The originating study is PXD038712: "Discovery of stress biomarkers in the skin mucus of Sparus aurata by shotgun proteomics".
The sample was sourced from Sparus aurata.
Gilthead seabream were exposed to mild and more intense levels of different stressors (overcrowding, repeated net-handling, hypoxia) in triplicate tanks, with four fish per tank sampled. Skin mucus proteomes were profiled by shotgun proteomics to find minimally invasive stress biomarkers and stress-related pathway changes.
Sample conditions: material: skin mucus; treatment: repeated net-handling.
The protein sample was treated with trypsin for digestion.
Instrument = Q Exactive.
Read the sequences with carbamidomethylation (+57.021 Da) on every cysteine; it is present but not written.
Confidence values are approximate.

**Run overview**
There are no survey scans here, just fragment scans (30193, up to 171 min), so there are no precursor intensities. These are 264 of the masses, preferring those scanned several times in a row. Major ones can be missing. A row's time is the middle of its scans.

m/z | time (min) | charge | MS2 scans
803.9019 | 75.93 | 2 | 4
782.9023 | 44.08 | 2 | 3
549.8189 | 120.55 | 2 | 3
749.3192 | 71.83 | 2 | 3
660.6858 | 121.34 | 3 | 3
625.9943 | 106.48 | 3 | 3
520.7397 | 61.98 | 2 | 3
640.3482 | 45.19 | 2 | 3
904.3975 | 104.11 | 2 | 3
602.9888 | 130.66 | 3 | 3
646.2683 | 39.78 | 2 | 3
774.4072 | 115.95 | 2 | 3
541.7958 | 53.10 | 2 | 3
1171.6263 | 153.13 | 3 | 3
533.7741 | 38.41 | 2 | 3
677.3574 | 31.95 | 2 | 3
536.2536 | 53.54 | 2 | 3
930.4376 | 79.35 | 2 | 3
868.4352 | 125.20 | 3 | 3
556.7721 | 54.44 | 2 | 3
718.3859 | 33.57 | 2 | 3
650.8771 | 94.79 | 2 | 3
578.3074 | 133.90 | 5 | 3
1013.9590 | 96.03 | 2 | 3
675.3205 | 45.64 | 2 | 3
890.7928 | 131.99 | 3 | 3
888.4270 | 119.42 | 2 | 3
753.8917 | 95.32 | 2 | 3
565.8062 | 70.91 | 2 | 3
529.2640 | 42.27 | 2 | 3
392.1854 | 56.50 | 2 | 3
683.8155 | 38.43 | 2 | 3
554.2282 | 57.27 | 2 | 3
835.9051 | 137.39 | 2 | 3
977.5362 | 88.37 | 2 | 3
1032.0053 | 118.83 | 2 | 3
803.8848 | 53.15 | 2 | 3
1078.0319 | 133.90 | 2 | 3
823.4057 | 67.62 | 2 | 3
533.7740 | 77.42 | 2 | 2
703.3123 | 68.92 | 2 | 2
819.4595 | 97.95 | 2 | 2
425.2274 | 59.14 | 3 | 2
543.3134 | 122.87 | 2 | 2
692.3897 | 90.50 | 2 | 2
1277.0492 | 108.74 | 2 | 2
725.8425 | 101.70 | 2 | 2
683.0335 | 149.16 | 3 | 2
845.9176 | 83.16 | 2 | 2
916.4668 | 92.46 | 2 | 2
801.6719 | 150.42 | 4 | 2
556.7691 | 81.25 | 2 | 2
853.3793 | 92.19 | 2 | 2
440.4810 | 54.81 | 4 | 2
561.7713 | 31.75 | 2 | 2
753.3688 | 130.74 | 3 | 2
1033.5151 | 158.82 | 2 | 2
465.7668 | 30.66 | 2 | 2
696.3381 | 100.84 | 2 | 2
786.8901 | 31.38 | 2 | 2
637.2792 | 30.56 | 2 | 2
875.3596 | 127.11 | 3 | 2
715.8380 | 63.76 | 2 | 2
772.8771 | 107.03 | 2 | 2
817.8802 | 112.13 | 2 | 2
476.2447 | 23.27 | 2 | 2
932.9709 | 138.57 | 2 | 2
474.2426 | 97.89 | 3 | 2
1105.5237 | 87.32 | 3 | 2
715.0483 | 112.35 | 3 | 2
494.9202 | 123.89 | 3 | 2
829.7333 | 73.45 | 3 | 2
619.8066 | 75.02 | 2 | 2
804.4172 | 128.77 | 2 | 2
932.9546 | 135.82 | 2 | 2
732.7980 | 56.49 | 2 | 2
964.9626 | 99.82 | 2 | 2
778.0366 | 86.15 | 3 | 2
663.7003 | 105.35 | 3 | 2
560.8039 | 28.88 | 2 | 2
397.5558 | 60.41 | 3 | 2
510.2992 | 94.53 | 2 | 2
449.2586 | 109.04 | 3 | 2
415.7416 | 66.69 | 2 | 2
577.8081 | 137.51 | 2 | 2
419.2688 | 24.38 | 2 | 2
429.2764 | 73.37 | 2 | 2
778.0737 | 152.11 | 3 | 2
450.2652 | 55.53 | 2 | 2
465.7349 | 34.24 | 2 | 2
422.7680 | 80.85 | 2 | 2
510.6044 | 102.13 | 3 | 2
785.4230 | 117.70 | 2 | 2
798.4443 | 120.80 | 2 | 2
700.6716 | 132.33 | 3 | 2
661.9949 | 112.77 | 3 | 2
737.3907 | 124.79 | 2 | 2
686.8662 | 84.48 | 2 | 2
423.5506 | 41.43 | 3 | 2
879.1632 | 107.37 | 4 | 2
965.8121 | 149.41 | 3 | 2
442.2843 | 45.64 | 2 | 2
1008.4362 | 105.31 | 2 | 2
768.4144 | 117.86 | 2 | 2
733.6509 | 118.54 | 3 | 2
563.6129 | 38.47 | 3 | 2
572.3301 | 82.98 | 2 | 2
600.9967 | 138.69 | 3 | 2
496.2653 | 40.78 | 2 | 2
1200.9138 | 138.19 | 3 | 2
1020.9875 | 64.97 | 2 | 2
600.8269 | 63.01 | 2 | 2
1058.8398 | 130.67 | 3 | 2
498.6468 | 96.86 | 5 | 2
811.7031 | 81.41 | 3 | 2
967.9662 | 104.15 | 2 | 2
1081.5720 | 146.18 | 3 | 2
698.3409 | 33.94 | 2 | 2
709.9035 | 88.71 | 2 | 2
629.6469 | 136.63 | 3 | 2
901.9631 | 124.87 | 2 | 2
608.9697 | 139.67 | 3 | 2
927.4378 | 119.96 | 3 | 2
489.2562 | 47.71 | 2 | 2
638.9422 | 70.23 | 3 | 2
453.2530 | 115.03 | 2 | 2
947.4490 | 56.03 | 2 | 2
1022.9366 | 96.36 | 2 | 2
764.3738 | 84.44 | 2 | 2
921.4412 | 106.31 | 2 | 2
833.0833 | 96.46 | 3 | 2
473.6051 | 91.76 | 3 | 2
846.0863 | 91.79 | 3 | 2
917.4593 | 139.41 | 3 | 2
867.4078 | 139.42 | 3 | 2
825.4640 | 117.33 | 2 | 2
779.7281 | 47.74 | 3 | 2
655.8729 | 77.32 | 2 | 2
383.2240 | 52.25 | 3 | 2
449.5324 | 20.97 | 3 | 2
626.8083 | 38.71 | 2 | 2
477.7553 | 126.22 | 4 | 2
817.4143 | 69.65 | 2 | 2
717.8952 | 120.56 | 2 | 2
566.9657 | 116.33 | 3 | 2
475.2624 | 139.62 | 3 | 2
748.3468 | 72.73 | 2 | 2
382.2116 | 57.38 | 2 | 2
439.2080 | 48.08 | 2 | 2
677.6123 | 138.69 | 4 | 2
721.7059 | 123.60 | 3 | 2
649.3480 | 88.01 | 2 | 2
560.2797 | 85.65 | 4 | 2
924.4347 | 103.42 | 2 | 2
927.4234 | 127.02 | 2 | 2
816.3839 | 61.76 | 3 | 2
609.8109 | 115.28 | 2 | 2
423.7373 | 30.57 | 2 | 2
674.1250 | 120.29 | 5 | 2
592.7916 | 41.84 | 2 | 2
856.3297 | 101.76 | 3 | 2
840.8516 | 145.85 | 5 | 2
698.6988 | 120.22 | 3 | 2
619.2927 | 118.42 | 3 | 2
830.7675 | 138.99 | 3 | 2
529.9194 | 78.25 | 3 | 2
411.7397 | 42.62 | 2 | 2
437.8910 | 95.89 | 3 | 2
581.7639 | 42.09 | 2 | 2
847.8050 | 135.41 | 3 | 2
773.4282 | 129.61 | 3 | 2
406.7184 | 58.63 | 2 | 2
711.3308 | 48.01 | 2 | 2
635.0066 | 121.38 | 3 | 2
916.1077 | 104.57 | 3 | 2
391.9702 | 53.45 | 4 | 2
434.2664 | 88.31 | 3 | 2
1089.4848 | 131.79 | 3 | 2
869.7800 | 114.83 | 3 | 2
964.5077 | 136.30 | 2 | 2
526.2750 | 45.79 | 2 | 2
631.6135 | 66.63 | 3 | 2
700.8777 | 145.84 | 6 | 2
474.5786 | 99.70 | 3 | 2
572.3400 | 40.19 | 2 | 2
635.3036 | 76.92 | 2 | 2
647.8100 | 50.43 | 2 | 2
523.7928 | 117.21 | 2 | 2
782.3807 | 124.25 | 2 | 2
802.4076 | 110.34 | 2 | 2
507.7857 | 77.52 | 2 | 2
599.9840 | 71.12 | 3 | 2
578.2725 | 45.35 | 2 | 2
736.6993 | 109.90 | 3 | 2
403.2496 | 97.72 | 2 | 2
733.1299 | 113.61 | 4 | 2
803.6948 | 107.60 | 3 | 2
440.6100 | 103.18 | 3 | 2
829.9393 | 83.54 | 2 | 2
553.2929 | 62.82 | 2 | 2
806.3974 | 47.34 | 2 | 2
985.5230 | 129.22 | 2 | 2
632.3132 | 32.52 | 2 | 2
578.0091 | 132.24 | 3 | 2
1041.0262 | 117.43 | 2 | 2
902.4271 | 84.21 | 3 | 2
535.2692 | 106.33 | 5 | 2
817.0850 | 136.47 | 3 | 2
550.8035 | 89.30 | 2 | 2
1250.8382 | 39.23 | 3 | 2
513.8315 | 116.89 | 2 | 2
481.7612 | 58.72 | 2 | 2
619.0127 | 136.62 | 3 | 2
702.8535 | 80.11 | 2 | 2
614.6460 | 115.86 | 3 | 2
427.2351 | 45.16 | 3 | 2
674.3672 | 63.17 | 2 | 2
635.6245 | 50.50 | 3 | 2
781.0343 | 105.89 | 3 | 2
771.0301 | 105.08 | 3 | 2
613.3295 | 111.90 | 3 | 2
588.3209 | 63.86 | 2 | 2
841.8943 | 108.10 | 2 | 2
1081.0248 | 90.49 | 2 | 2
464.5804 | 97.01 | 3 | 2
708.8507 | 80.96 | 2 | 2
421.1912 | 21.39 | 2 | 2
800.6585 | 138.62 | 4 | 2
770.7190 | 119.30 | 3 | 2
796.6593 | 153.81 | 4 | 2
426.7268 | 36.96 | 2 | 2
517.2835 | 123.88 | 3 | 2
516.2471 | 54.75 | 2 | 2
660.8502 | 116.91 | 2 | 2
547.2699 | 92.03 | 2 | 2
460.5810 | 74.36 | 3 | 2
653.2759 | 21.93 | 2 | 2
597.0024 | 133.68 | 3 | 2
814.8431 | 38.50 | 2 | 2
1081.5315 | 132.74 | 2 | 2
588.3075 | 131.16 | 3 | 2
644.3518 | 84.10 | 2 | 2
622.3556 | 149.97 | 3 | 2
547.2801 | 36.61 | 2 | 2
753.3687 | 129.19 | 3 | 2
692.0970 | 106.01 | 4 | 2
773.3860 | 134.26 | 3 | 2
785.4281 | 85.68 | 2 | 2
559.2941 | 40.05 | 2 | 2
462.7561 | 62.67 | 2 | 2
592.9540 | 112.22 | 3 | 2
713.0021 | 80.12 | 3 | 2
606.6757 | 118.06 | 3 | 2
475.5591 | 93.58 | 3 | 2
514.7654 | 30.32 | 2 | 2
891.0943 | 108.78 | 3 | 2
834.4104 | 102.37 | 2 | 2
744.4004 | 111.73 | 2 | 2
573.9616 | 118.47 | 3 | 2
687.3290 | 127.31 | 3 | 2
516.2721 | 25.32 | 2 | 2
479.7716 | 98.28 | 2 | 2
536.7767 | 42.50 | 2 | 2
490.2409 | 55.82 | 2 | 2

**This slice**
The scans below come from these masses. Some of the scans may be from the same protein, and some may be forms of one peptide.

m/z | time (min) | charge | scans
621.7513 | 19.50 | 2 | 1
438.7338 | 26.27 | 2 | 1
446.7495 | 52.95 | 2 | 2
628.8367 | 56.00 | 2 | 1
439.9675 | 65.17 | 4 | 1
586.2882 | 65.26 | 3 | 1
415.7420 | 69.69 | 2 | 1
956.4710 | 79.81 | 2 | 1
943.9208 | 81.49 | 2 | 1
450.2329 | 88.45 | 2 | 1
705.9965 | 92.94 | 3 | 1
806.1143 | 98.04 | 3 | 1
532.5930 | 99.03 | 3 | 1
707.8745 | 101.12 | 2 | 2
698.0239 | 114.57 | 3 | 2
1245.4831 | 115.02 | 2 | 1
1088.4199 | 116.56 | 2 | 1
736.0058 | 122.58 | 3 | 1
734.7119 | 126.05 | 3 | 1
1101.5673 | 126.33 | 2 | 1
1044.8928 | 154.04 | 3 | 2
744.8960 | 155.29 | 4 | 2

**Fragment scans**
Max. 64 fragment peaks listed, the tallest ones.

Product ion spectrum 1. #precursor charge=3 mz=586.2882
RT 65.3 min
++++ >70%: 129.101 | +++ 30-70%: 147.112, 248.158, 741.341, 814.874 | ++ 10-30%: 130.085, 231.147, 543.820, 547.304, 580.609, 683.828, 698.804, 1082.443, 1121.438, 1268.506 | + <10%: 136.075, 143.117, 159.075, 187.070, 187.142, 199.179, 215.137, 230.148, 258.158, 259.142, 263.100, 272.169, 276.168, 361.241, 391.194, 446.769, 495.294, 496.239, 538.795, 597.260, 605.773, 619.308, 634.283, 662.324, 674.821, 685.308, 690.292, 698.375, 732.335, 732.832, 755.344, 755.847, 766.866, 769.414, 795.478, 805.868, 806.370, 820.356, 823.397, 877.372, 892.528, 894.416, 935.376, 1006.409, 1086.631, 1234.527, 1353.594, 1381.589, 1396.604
Ion assignments:
147.112	y1
248.158	y2
361.241	y3
547.304	y5
662.324	y6
619.308	y11 2+
683.828	y12 2+
741.341	y13 2+
814.874	y14 2+
276.168	b2
391.194	b3
605.773	b10 2+
634.283	b11 2+
1396.604	b12
698.804	b12 2+
755.344	b13 2+
805.868	b14 2+
129.101	y1-H2O
130.085	y1-NH3
230.148	y2-H2O
674.821	y12-H2O 2+
732.335	y13-H2O 2+
732.832	y13-NH3 2+
258.158	b2-H2O
259.142	b2-NH3
597.260	b10-NH3 2+
690.292	b12-NH3 2+
580.609	prec-NH3 3+
159.075	internal EG-CO
187.070	internal EG
187.142	internal LT-CO
215.137	internal LT
263.100	internal FD
755.847	b13 2+ iso1
806.370	b14 2+ iso1
First choice: KFDEGRNTFDGELTK [99%]
Source protein: Protein disulfide-isomerase (P4HB, A0A671TLY7)

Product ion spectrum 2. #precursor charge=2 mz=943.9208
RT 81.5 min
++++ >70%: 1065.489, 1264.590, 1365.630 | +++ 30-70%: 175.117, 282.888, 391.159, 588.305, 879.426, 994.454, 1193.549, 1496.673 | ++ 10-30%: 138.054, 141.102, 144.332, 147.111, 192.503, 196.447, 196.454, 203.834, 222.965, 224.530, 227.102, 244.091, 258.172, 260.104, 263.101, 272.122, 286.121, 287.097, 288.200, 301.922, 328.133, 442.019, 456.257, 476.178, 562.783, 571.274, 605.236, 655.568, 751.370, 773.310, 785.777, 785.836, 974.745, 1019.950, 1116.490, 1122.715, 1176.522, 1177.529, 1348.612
Ion assignments:
175.117	y1
288.200	y2
588.305	y5
751.370	y6
879.426	y7
994.454	y8
1065.489	y9
1193.549	y10
1264.590	y11
1365.630	y12
1496.673	y13
263.101	b2
391.159	b3
571.274	y5-NH3
1176.522	y10-NH3
1348.612	y12-NH3
605.236	b5-H2O
244.091	internal DQ
260.104	internal QM
476.178	internal DQMT
1177.529	y10-NH3 iso1
First choice: FDQMTAQADQYGNELR [99%]
Source protein: Intermediate filament protein ON3-like (LOC115585627, A0A671YCQ4)

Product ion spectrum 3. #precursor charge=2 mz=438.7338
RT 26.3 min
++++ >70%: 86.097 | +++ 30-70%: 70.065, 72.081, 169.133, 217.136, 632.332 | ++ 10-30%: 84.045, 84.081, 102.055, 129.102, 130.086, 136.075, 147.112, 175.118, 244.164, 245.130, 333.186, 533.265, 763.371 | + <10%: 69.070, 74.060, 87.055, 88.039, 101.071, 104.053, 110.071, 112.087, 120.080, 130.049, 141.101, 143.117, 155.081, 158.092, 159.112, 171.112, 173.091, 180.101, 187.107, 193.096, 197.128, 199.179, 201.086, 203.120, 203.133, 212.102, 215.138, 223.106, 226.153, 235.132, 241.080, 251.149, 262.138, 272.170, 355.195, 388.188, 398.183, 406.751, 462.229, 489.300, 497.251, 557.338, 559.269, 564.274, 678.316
Ion assignments:
175.118	y1
333.186	y3
462.229	y4
533.265	y5
632.332	y6
763.371	y7
245.130	b2
158.092	y1-NH3
223.106	y4-NH3 2+
217.136	a2
143.117	internal VA-CO
171.112	internal VA
173.091	internal AE-CO
201.086	internal AE
72.081	imm. V
74.060	imm. T
84.045	imm. E-H2O
86.097	imm. L/I
102.055	imm. E
104.053	imm. M
112.087	imm. R-NH3
First choice: IMVAEGTR [99%]
Source protein: Acetyltransferase component of pyruvate dehydrogenase complex (DLAT, A0A671VAA6)

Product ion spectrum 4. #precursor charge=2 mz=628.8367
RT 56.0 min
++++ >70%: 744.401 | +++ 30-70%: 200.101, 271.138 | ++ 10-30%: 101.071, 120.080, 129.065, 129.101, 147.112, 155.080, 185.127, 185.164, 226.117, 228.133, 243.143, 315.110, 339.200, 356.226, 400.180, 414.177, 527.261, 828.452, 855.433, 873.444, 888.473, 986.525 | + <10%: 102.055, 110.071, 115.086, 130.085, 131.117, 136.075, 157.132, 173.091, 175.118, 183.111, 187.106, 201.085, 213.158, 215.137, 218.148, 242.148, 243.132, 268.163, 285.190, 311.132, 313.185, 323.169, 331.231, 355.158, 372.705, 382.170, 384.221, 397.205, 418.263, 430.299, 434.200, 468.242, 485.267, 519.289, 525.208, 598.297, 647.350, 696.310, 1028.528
Ion assignments:
147.112	y1
218.148	y2
331.231	y3
430.299	y4
647.350	y6
744.401	y7
372.705	y7 2+
873.444	y8
986.525	y9
129.065	b2
200.101	b3
271.138	b4
384.221	b5
129.101	y1-H2O
130.085	y1-NH3
855.433	y8-H2O
101.071	a2
243.143	a4
356.226	a5
155.080	internal PG
157.132	internal AL-CO
185.127	internal AL
185.164	internal VI-CO
213.158	internal VI
215.137	internal LE-CO
243.132	internal LE
313.185	internal GAAL
315.110	internal PGC
397.205	internal LEPG
414.177	internal PGCV
527.261	internal PGCVI
598.297	internal PGCVIA
102.055	imm. E
First choice: AGAALEPGCVIAK [99%]
Source protein: acetyl-CoA carboxylase (ACACA, A0A671UZ66)

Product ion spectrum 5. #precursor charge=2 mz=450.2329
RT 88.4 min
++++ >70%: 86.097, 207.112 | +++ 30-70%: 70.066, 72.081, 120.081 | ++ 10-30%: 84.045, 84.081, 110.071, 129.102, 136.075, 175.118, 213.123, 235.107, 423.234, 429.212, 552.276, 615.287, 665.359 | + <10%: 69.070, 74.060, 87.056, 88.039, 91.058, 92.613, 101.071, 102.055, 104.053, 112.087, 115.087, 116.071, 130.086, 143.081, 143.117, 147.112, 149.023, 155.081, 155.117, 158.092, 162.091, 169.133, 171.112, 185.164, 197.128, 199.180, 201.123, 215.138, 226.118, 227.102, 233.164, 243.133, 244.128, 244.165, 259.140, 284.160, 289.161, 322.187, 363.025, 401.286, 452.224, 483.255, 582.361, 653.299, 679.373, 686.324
Ion assignments:
175.118	y1
423.234	y3
552.276	y4
665.359	y5
235.107	b2
158.092	y1-NH3
259.140	y2-NH3
207.112	a2
215.138	internal LE-CO
243.133	internal LE
74.060	imm. T
84.045	imm. E-H2O
86.097	imm. L/I
102.055	imm. E
112.087	imm. R-NH3
120.081	imm. F
First choice: SFLEFTR [99%]
Source protein: acetyl-CoA carboxylase (ACACA, A0A671UZ66)

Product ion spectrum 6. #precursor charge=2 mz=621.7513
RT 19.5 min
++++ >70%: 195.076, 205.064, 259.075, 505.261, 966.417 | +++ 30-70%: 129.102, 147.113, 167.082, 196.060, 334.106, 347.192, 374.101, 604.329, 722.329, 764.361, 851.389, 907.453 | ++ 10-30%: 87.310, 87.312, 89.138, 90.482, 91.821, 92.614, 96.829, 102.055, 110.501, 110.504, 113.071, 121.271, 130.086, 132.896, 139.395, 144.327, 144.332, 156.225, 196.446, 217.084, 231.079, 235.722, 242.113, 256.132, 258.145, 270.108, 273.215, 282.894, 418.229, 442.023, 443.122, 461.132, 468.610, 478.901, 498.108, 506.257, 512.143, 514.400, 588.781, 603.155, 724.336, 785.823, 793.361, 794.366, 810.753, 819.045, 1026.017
Ion assignments:
147.113	y1
347.192	y3
418.229	y4
505.261	y5
604.329	y6
764.361	y7
851.389	y8
966.417	y9
129.102	y1-H2O
130.086	y1-NH3
258.145	y2-H2O
259.075	b2-H2O
374.101	b3-H2O
461.132	b4-H2O
102.055	a1
First choice: EM[+15.9949]DSCVSAAEK [99%]
Source protein: Proline dehydrogenase (prodhb, A0A671XMM6)

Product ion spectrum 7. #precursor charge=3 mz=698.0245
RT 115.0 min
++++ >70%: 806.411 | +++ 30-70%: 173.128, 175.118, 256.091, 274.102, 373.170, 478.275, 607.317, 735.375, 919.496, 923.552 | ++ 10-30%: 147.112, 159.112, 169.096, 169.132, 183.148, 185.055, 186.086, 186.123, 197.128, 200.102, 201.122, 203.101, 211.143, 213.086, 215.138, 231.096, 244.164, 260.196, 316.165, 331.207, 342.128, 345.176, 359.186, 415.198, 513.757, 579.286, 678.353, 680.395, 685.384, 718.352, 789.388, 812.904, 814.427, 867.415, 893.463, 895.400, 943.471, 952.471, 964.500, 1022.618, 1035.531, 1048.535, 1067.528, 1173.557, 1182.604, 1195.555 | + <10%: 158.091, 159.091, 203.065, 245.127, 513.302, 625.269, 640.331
Ion assignments:
175.118	y1
331.207	y3
478.275	y4
607.317	y5
735.375	y6
806.411	y7
919.496	y8
1048.535	y9
513.302	b5
685.384	b7
814.427	b8
943.471	b9
1173.557	b11
158.091	y1-NH3
718.352	y6-NH3
359.186	y6-H2O 2+
789.388	y7-NH3
952.471	y17-H2O 2+
513.757	b10-H2O 2+
First choice: LGKVDATEETELAQEFGVR [99%]
Source protein: Protein disulfide-isomerase (P4HB, A0A671TLY7)
Further peaks fit a co-eluting peptide: DPFHQVLTEQGCVFQER, 3+, precursor 697.33. Ions: b2 213.086, y4 579.286, b5 625.269, y5 678.353, y7 895.400

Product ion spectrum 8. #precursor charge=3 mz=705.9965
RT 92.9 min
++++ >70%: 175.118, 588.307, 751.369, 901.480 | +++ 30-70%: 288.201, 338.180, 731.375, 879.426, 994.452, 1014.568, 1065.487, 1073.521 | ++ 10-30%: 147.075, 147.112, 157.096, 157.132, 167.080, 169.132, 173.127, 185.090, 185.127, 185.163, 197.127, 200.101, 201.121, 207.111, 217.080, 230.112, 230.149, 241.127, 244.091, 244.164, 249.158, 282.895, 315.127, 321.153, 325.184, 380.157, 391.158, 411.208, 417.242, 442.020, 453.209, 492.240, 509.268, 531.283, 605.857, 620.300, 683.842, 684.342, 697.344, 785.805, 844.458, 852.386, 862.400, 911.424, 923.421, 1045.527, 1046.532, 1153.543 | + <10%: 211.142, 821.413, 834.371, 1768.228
Against scan 2, the neutral mass is about 229.14 Da heavier. Shared peaks include that scan's y1, y2, y5, y6, y7, y8 and y9. Shifted by that mass: scan 2's b2 to 492.240 (b4 here), b3 to 620.300 (b5 here).
Ion assignments:
175.118	y1
288.201	y2
417.242	y3
531.283	y4
588.307	y5
751.369	y6
879.426	y7
994.452	y8
1065.487	y9
230.149	b2
492.240	b4
620.300	b5
852.386	b7
923.421	b8
862.400	y7-NH3
834.371	b7-H2O
453.209	b8-H2O 2+
200.101	internal AQ
244.091	internal DQ
315.127	internal QAD
391.158	internal FDQ
First choice: TKFDQMTAQADQYGNELR [99%]
Source protein: Intermediate filament protein ON3-like (LOC115585627, A0A671YCQ4)

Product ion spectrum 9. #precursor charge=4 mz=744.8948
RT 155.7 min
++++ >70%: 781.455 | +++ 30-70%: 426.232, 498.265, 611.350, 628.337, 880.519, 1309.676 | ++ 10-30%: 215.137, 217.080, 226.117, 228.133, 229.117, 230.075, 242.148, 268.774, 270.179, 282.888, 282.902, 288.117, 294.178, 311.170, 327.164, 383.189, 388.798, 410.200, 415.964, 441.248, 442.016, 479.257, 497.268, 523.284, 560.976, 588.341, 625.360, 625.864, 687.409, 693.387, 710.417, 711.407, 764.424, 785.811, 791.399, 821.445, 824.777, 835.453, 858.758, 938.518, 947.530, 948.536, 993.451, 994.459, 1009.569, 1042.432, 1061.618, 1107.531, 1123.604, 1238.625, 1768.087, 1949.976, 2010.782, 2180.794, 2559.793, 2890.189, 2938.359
Ion assignments:
294.178	y2
441.248	y3
498.265	y4
611.350	y5
710.417	y6
781.455	y7
880.519	y8
1009.569	y9
1123.604	y10
1238.625	y11
1309.676	y12
327.164	b4
426.232	b5
497.268	b6
711.407	b8
938.518	b11
479.257	b6-H2O
693.387	b8-H2O
764.424	b9-H2O
821.445	b10-H2O
1949.976	b21-H2O
228.133	a3
215.137	internal TL
217.080	internal SE
226.117	internal GPA
229.117	internal EV
230.075	internal DN
242.148	internal AVA
270.179	internal VAV
288.117	internal SEA
First choice: TGPAVATLAGVSEAESLIADNEVAVIGFFK [99%]
Source protein: Protein disulfide-isomerase (P4HB, A0A671TLY7)

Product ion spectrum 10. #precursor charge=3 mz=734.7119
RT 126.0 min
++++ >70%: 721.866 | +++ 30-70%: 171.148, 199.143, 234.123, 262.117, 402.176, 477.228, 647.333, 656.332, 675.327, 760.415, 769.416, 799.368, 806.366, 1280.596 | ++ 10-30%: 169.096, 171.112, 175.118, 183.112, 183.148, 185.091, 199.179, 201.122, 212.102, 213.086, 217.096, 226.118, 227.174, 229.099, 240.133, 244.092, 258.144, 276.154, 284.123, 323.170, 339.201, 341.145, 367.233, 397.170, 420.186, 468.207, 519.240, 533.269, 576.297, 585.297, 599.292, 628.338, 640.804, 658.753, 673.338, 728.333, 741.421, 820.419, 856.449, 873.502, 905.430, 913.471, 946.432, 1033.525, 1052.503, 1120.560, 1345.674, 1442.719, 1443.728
Ion assignments:
276.154	y2
477.228	y5
576.297	y6
647.333	y7
760.415	y8
873.502	y9
1033.525	y10
1120.560	y11
1345.674	y13
673.338	y13 2+
721.866	y14 2+
262.117	b2
420.186	b4
533.269	b5
258.144	y2-H2O
402.176	b4-H2O
628.338	b6-H2O
234.123	a2
323.170	internal PPQ
First choice: NFSAIINPPQSCILAVGGSEK [99%]
Source protein: Acetyltransferase component of pyruvate dehydrogenase complex (DLAT, A0A671VAA6)
Further peaks fit a co-eluting peptide: VVVSAPSPDAPMFVMGVNEEK, 3+, precursor 735.03. Ions: b2 199.143, y4 519.240, y6 675.327, y7 806.366, y8 905.430, y9 1052.503, y11 1280.596

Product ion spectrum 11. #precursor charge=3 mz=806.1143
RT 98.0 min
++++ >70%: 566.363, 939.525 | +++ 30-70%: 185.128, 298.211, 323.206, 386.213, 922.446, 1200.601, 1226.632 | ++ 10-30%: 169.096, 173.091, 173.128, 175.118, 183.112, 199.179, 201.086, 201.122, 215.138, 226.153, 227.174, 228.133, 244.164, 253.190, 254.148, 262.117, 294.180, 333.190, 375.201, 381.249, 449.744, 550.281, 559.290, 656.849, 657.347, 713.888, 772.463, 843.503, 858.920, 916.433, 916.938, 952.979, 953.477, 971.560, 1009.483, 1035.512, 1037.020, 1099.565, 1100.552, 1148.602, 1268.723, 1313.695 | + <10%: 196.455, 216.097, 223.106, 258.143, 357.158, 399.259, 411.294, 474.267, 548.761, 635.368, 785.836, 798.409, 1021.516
Ion assignments:
772.463	y7
843.503	y8
971.560	y9
1268.723	y12
228.133	b2
1035.512	b10
1148.602	b11
258.143	y2-H2O
First choice: VQQAELHTGALPSIQAVALRGEK [90%]
Source protein: acetyl-CoA carboxylase (ACACA, A0A671UZ66)

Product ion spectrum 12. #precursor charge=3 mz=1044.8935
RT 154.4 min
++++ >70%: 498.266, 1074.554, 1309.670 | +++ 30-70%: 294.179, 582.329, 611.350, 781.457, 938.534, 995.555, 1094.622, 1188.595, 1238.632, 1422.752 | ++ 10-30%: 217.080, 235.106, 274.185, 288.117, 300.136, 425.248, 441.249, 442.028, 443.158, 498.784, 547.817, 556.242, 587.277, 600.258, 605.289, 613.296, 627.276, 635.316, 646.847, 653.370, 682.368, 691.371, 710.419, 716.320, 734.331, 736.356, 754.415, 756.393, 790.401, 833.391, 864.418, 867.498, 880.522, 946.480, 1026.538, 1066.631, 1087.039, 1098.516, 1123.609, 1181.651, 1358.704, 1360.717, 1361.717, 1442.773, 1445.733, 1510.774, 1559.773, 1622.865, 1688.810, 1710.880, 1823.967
Compared with scan 9, the neutral mass is about 156.11 Da heavier. Recurring here: that scan's y4, y5, y6, y7, y8, y10, y11 and y12. Moved by the same mass: that scan's b5 to 582.329 (b6 here), b6 to 653.370 (b7 here), b8 to 867.498 (b9 here), b11 to 1094.622 (b12 here).
Ion assignments:
294.179	y2
441.249	y3
498.266	y4
611.350	y5
710.419	y6
781.457	y7
880.522	y8
1123.609	y10
1238.632	y11
1309.670	y12
1422.752	y13
1622.865	y15
582.329	b6
653.370	b7
754.415	b8
867.498	b9
938.534	b10
995.555	b11
1094.622	b12
547.817	b12 2+
1181.651	b13
691.371	b15 2+
1510.774	b16
1710.880	b18
1823.967	b19
425.248	b9-H2O 2+
646.847	b14-H2O 2+
682.368	b15-H2O 2+
790.401	b17-H2O 2+
1066.631	a12
217.080	internal SE
288.117	internal SEA
First choice: RTGPAVATLAGVSEAESLIADNEVAVIGFFK [99%]
Source protein: Protein disulfide-isomerase (P4HB, A0A671TLY7)

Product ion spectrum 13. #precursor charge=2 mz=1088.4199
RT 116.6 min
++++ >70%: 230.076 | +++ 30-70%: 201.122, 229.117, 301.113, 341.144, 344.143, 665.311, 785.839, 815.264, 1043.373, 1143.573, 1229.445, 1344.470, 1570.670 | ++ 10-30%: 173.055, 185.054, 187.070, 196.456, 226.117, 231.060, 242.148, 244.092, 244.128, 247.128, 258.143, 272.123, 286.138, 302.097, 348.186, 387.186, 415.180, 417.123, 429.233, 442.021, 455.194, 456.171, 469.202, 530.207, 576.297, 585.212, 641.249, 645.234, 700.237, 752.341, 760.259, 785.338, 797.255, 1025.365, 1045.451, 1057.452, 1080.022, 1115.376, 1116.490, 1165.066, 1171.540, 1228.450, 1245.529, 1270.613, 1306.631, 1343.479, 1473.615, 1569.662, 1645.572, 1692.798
Ion assignments:
247.128	y2
173.055	b2
230.076	b3
301.113	b4
469.202	b6
641.249	b8
1115.376	b12
1228.450	b13
1343.479	b14
229.117	y2-H2O
286.138	y3-H2O
226.117	internal GAP
244.092	internal AGD
272.123	internal DGV
302.097	internal DAD
341.144	internal PAGD
344.143	internal DDL
415.180	internal DLDA
417.123	internal GDDE
456.171	internal PAGDD
585.212	internal PAGDDE
First choice: DGGAPAGDDEDDLDADDLDGVE [90%]
Source protein: Protein disulfide-isomerase (P4HB, A0A671TLY7)

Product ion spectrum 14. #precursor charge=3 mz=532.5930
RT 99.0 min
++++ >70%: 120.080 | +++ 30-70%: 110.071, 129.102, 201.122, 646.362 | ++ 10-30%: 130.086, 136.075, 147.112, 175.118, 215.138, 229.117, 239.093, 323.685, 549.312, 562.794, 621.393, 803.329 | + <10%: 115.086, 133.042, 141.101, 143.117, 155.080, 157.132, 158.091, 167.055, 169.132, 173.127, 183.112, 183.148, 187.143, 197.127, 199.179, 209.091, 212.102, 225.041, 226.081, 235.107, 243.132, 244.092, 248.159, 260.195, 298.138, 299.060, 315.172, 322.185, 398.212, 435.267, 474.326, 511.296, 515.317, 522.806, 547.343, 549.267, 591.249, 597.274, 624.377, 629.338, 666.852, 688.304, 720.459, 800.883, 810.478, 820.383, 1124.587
Ion assignments:
175.118	y1
322.185	y2
435.267	y3
549.312	y4
646.362	y5
323.685	y5 2+
688.304	b6
803.329	b7
158.091	y1-NH3
629.338	y5-NH3
315.172	y5-NH3 2+
120.080	imm. F
133.042	imm. C(cam)
First choice: KVNCADDFPNLFR [99%]
Source protein: acetyl-CoA carboxylase (ACACA, A0A671UZ66)

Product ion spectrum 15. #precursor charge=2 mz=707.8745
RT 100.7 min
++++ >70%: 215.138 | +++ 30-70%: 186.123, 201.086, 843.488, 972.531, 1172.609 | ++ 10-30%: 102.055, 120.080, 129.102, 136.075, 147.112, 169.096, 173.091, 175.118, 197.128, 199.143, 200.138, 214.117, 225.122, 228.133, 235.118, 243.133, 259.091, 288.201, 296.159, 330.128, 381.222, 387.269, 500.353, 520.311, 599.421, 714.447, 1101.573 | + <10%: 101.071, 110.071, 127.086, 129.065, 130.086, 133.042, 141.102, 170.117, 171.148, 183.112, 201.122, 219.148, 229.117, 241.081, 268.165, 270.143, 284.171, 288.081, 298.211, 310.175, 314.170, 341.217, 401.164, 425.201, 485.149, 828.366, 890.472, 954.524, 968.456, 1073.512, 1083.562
Ion assignments:
175.118	y1
288.201	y2
387.269	y3
500.353	y4
599.421	y5
714.447	y6
843.488	y7
972.531	y8
1101.573	y9
1172.609	y10
243.133	b2
314.170	b3
954.524	y8-H2O
1083.562	y9-H2O
225.122	b2-H2O
296.159	b3-H2O
425.201	b4-H2O
102.055	a1
215.138	a2
173.091	internal AE-CO
201.086	internal AE
241.081	internal EE-H2O
259.091	internal EE
330.128	internal AEE
First choice: EIAEEEDVLVLR [99%]
Source protein: Protein disulfide-isomerase (P4HB, A0A671TLY7)

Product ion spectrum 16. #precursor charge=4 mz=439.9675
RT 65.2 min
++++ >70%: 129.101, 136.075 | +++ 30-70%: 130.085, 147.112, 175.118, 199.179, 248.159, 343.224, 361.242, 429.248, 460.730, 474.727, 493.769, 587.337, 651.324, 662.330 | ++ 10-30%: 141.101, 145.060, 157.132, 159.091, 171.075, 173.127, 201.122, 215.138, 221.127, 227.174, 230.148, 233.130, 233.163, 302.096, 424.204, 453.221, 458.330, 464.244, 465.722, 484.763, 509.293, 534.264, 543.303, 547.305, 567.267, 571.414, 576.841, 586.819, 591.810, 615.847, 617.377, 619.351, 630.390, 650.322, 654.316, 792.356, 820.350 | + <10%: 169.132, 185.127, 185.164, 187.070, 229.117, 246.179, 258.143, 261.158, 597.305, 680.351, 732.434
Same neutral mass as scan 1, at another charge and at about the same time. Shared peaks include scan 1's y1, y2, y3, y5 and y6.
Ion assignments:
147.112	y1
248.159	y2
361.242	y3
547.305	y5
662.330	y6
424.204	b7 2+
474.727	b8 2+
129.101	y1-H2O
130.085	y1-NH3
230.148	y2-H2O
465.722	b8-H2O 2+
302.096	internal DEG
First choice: KFDEGRNTFDGELTK [99%]
Source protein: Protein disulfide-isomerase (P4HB, A0A671TLY7)

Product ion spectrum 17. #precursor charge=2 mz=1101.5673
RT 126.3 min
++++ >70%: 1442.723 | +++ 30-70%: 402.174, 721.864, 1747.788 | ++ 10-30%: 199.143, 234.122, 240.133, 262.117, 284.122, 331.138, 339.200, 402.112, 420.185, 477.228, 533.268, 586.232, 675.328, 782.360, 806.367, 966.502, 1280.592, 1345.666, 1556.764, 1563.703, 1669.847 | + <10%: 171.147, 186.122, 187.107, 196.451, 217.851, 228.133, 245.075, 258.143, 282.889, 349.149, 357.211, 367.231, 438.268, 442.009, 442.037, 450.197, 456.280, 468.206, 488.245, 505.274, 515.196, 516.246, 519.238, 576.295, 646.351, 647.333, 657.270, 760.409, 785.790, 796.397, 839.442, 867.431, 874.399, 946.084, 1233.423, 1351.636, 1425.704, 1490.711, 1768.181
The same neutral mass as scan 10, in a different charge state and at about the same time. Recurring here: that scan's b2, b4, b5, y5, y6, y7, y13 and y14 2+.
Ion assignments:
477.228	y5
576.295	y6
647.333	y7
1345.666	y13
721.864	y14 2+
1556.764	y15
1669.847	y16
262.117	b2
349.149	b3
420.185	b4
533.268	b5
646.351	b6
258.143	y2-H2O
1425.704	y14-NH3
331.138	b3-H2O
402.174	b4-H2O
516.246	b5-NH3
839.442	b8-H2O
234.122	a2
505.274	a5
228.133	internal IN
438.268	internal IINP
First choice: NFSAIINPPQSCILAVGGSEK [99%]
Source protein: Acetyltransferase component of pyruvate dehydrogenase complex (DLAT, A0A671VAA6)
Further peaks fit a co-eluting peptide: VVVSAPSPDAPMFVMGVNEEK, 2+, precursor 1102.04. Ions: b2 199.143, b5 456.280, y4 519.238, y6 675.328, y7 806.367, y11 1280.592, y12 1351.636, y14 1563.703, y16 1747.788

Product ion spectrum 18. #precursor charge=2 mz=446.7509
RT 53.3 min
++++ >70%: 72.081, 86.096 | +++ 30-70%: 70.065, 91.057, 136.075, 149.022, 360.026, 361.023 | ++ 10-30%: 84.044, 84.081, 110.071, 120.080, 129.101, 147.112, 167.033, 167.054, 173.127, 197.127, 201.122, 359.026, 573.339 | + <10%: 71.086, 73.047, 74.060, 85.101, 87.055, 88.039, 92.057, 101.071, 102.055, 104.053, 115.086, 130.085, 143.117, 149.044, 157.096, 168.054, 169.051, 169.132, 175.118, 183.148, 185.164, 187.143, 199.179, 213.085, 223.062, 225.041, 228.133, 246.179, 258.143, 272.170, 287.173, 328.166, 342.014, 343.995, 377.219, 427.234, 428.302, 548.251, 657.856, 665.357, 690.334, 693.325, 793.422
Ion assignments:
147.112	y1
246.179	y2
377.219	y3
573.339	y5
287.173	y5 2+
793.422	y7
157.096	b2
130.085	y1-NH3
129.101	a2
328.166	internal PVM
427.234	internal PVMV
70.065	imm. P
72.081	imm. V
84.081	imm. K-NH3
104.053	imm. M
136.075	imm. Y
First choice: VGYPVMVK [99%]
Source protein: acetyl-CoA carboxylase (ACACA, A0A671UZ66)

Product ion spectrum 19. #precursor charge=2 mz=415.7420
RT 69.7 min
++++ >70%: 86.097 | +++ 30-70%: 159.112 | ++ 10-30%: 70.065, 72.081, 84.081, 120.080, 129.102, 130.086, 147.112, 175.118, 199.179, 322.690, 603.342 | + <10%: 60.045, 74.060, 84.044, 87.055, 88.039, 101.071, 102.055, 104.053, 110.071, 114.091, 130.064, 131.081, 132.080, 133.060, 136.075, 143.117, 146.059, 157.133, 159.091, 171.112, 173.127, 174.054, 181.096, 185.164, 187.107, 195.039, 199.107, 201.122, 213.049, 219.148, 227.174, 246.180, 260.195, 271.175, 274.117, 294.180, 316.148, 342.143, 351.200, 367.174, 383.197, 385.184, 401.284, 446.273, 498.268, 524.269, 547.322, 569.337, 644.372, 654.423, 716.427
Ion assignments: no ion series assigned
First choice: none found

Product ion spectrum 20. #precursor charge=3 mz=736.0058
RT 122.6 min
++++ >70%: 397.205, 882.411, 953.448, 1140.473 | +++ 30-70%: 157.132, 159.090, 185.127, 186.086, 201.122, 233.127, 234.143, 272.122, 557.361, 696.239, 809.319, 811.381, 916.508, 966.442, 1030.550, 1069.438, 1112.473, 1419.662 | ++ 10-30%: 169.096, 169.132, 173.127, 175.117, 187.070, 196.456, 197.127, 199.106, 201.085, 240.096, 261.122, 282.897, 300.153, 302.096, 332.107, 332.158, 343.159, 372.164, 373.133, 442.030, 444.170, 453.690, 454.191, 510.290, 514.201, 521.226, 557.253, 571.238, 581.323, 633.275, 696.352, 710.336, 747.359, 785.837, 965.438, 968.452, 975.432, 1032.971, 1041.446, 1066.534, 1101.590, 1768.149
Ion assignments:
234.143	y2
397.205	y3
199.106	y3 2+
510.290	y4
581.323	y5
696.352	y6
811.381	y7
882.411	y8
953.448	y9
1066.534	y10
272.122	b3
343.159	b4
696.239	b7
809.319	b8
1069.438	b10
1140.473	b11
1041.446	a10
1112.473	a11
300.153	internal DAI
302.096	internal ADD
332.158	internal PYA
373.133	internal AADD
First choice: AAEATDDIPYAIAADDAIYSK plus a sodium ion in place of a proton (+21.982 Da), site not determined [90%]
Source protein: Protein disulfide-isomerase (P4HB, A0A671TLY7)

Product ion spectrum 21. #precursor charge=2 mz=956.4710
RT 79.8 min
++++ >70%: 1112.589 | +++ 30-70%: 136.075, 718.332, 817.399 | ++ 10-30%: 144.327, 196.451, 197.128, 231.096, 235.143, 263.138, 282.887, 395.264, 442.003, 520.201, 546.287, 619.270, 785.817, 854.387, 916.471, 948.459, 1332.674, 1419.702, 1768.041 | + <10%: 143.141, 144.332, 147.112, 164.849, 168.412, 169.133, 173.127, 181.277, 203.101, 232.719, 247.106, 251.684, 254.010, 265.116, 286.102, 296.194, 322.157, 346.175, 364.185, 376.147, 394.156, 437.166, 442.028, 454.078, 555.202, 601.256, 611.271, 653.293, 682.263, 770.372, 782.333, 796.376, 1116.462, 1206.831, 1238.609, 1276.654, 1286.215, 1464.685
Ion assignments:
147.112	y1
546.287	y5
718.332	y7
817.399	y8
916.471	y9
1112.589	y11
1332.674	y13
1419.702	y14
263.138	b2
364.185	b3
346.175	b3-H2O
619.270	b6-H2O
782.333	b7-H2O
235.143	a2
169.133	internal PV-CO
197.128	internal PV
203.101	internal TE-CO
231.096	internal TE
247.106	internal YT-H2O
265.116	internal YT
296.194	internal PVV
376.147	internal YTE-H2O
394.156	internal YTE
395.264	internal PVVV
437.166	internal ESGY
136.075	imm. Y
First choice: VYTESGYPVVVGDNDAVK [99%]
Source protein: Poly [ADP-ribose] polymerase (LOC115590463, A0A671W2U7)

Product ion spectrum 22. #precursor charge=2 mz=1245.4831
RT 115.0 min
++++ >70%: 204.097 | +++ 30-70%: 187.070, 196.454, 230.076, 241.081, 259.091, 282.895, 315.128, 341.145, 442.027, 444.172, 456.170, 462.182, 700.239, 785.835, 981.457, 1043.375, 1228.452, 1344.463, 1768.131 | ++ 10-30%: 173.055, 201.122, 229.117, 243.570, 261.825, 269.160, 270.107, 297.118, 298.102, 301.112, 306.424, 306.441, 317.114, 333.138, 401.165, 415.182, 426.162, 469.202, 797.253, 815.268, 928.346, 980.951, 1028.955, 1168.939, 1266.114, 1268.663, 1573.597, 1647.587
Against scan 13, this peptide measures about 314.13 Da heavier. The peaks in common include scan 13's b2, b3, b4, b6 and b13.
Ion assignments:
204.097	y2
333.138	y3
462.182	y4
173.055	b2
230.076	b3
301.112	b4
469.202	b6
1228.452	b13
187.070	y2-NH3
315.128	y3-H2O
444.172	y4-H2O
341.145	internal PAGD
401.165	internal DLDG
415.182	internal DLDA
456.170	internal PAGDD
First choice: DGGAPAGDDEDDLDADDLDGVEEGQ [90%]
Source protein: Protein disulfide-isomerase (P4HB, A0A671TLY7)

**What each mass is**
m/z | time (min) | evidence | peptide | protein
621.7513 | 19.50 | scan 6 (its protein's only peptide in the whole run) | EM[+15.9949]DSCVSAAEK | prodhb (rests on one peptide)
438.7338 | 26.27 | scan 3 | IMVAEGTR | DLAT
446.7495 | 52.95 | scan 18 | VGYPVMVK | ACACA
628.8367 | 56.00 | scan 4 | AGAALEPGCVIAK | ACACA
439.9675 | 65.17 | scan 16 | KFDEGRNTFDGELTK | P4HB
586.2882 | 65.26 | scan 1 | KFDEGRNTFDGELTK | P4HB
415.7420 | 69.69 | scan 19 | not assigned | -
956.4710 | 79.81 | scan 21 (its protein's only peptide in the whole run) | VYTESGYPVVVGDNDAVK | Poly [ADP-ribose] polymerase (A0A671W2U7) (rests on one peptide)
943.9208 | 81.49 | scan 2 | FDQMTAQADQYGNELR | Intermediate filament protein ON3-like (A0A671YCQ4)
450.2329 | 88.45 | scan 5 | SFLEFTR | ACACA
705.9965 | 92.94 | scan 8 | TKFDQMTAQADQYGNELR | Intermediate filament protein ON3-like (A0A671YCQ4)
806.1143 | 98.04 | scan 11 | VQQAELHTGALPSIQAVALRGEK | ACACA
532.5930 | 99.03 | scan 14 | KVNCADDFPNLFR | ACACA
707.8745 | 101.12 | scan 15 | EIAEEEDVLVLR | P4HB
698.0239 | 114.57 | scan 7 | LGKVDATEETELAQEFGVR | P4HB
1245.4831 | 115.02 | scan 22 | DGGAPAGDDEDDLDADDLDGVEEGQ | P4HB
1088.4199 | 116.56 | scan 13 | DGGAPAGDDEDDLDADDLDGVE | P4HB
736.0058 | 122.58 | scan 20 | AAEATDDIPYAIAADDAIYSK with a sodium ion in place of a proton (+21.982 Da); the site is not settled | P4HB
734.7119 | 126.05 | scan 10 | NFSAIINPPQSCILAVGGSEK | DLAT
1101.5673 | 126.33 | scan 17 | NFSAIINPPQSCILAVGGSEK | DLAT
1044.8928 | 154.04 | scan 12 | RTGPAVATLAGVSEAESLIADNEVAVIGFFK | P4HB
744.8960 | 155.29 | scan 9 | TGPAVATLAGVSEAESLIADNEVAVIGFFK | P4HB

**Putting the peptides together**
- Scans 1, 7, 9, 12, 13, 15, 16, 20 and 22: 8 peptides of Protein disulfide-isomerase (P4HB, A0A671TLY7). These scans cover residues 17-28, 77-95, 130-160, 173-193, 206-220 and 474-498 of its 513 residues.
- Scans 2 and 8: 2 peptides of Intermediate filament protein ON3-like (LOC115585627, A0A671YCQ4). These scans cover residues 264-281 of its 424 residues.
- Scans 3, 10 and 17: 2 peptides of Acetyltransferase component of pyruvate dehydrogenase complex (DLAT, A0A671VAA6). These scans cover residues 267-274 and 571-591 of its 643 residues.
- Scans 4, 5, 11, 14 and 18: 5 peptides of acetyl-CoA carboxylase (ACACA, A0A671UZ66). These scans cover residues 305-312, 324-336, 803-815, 824-846 and 1266-1272 of its 2367 residues.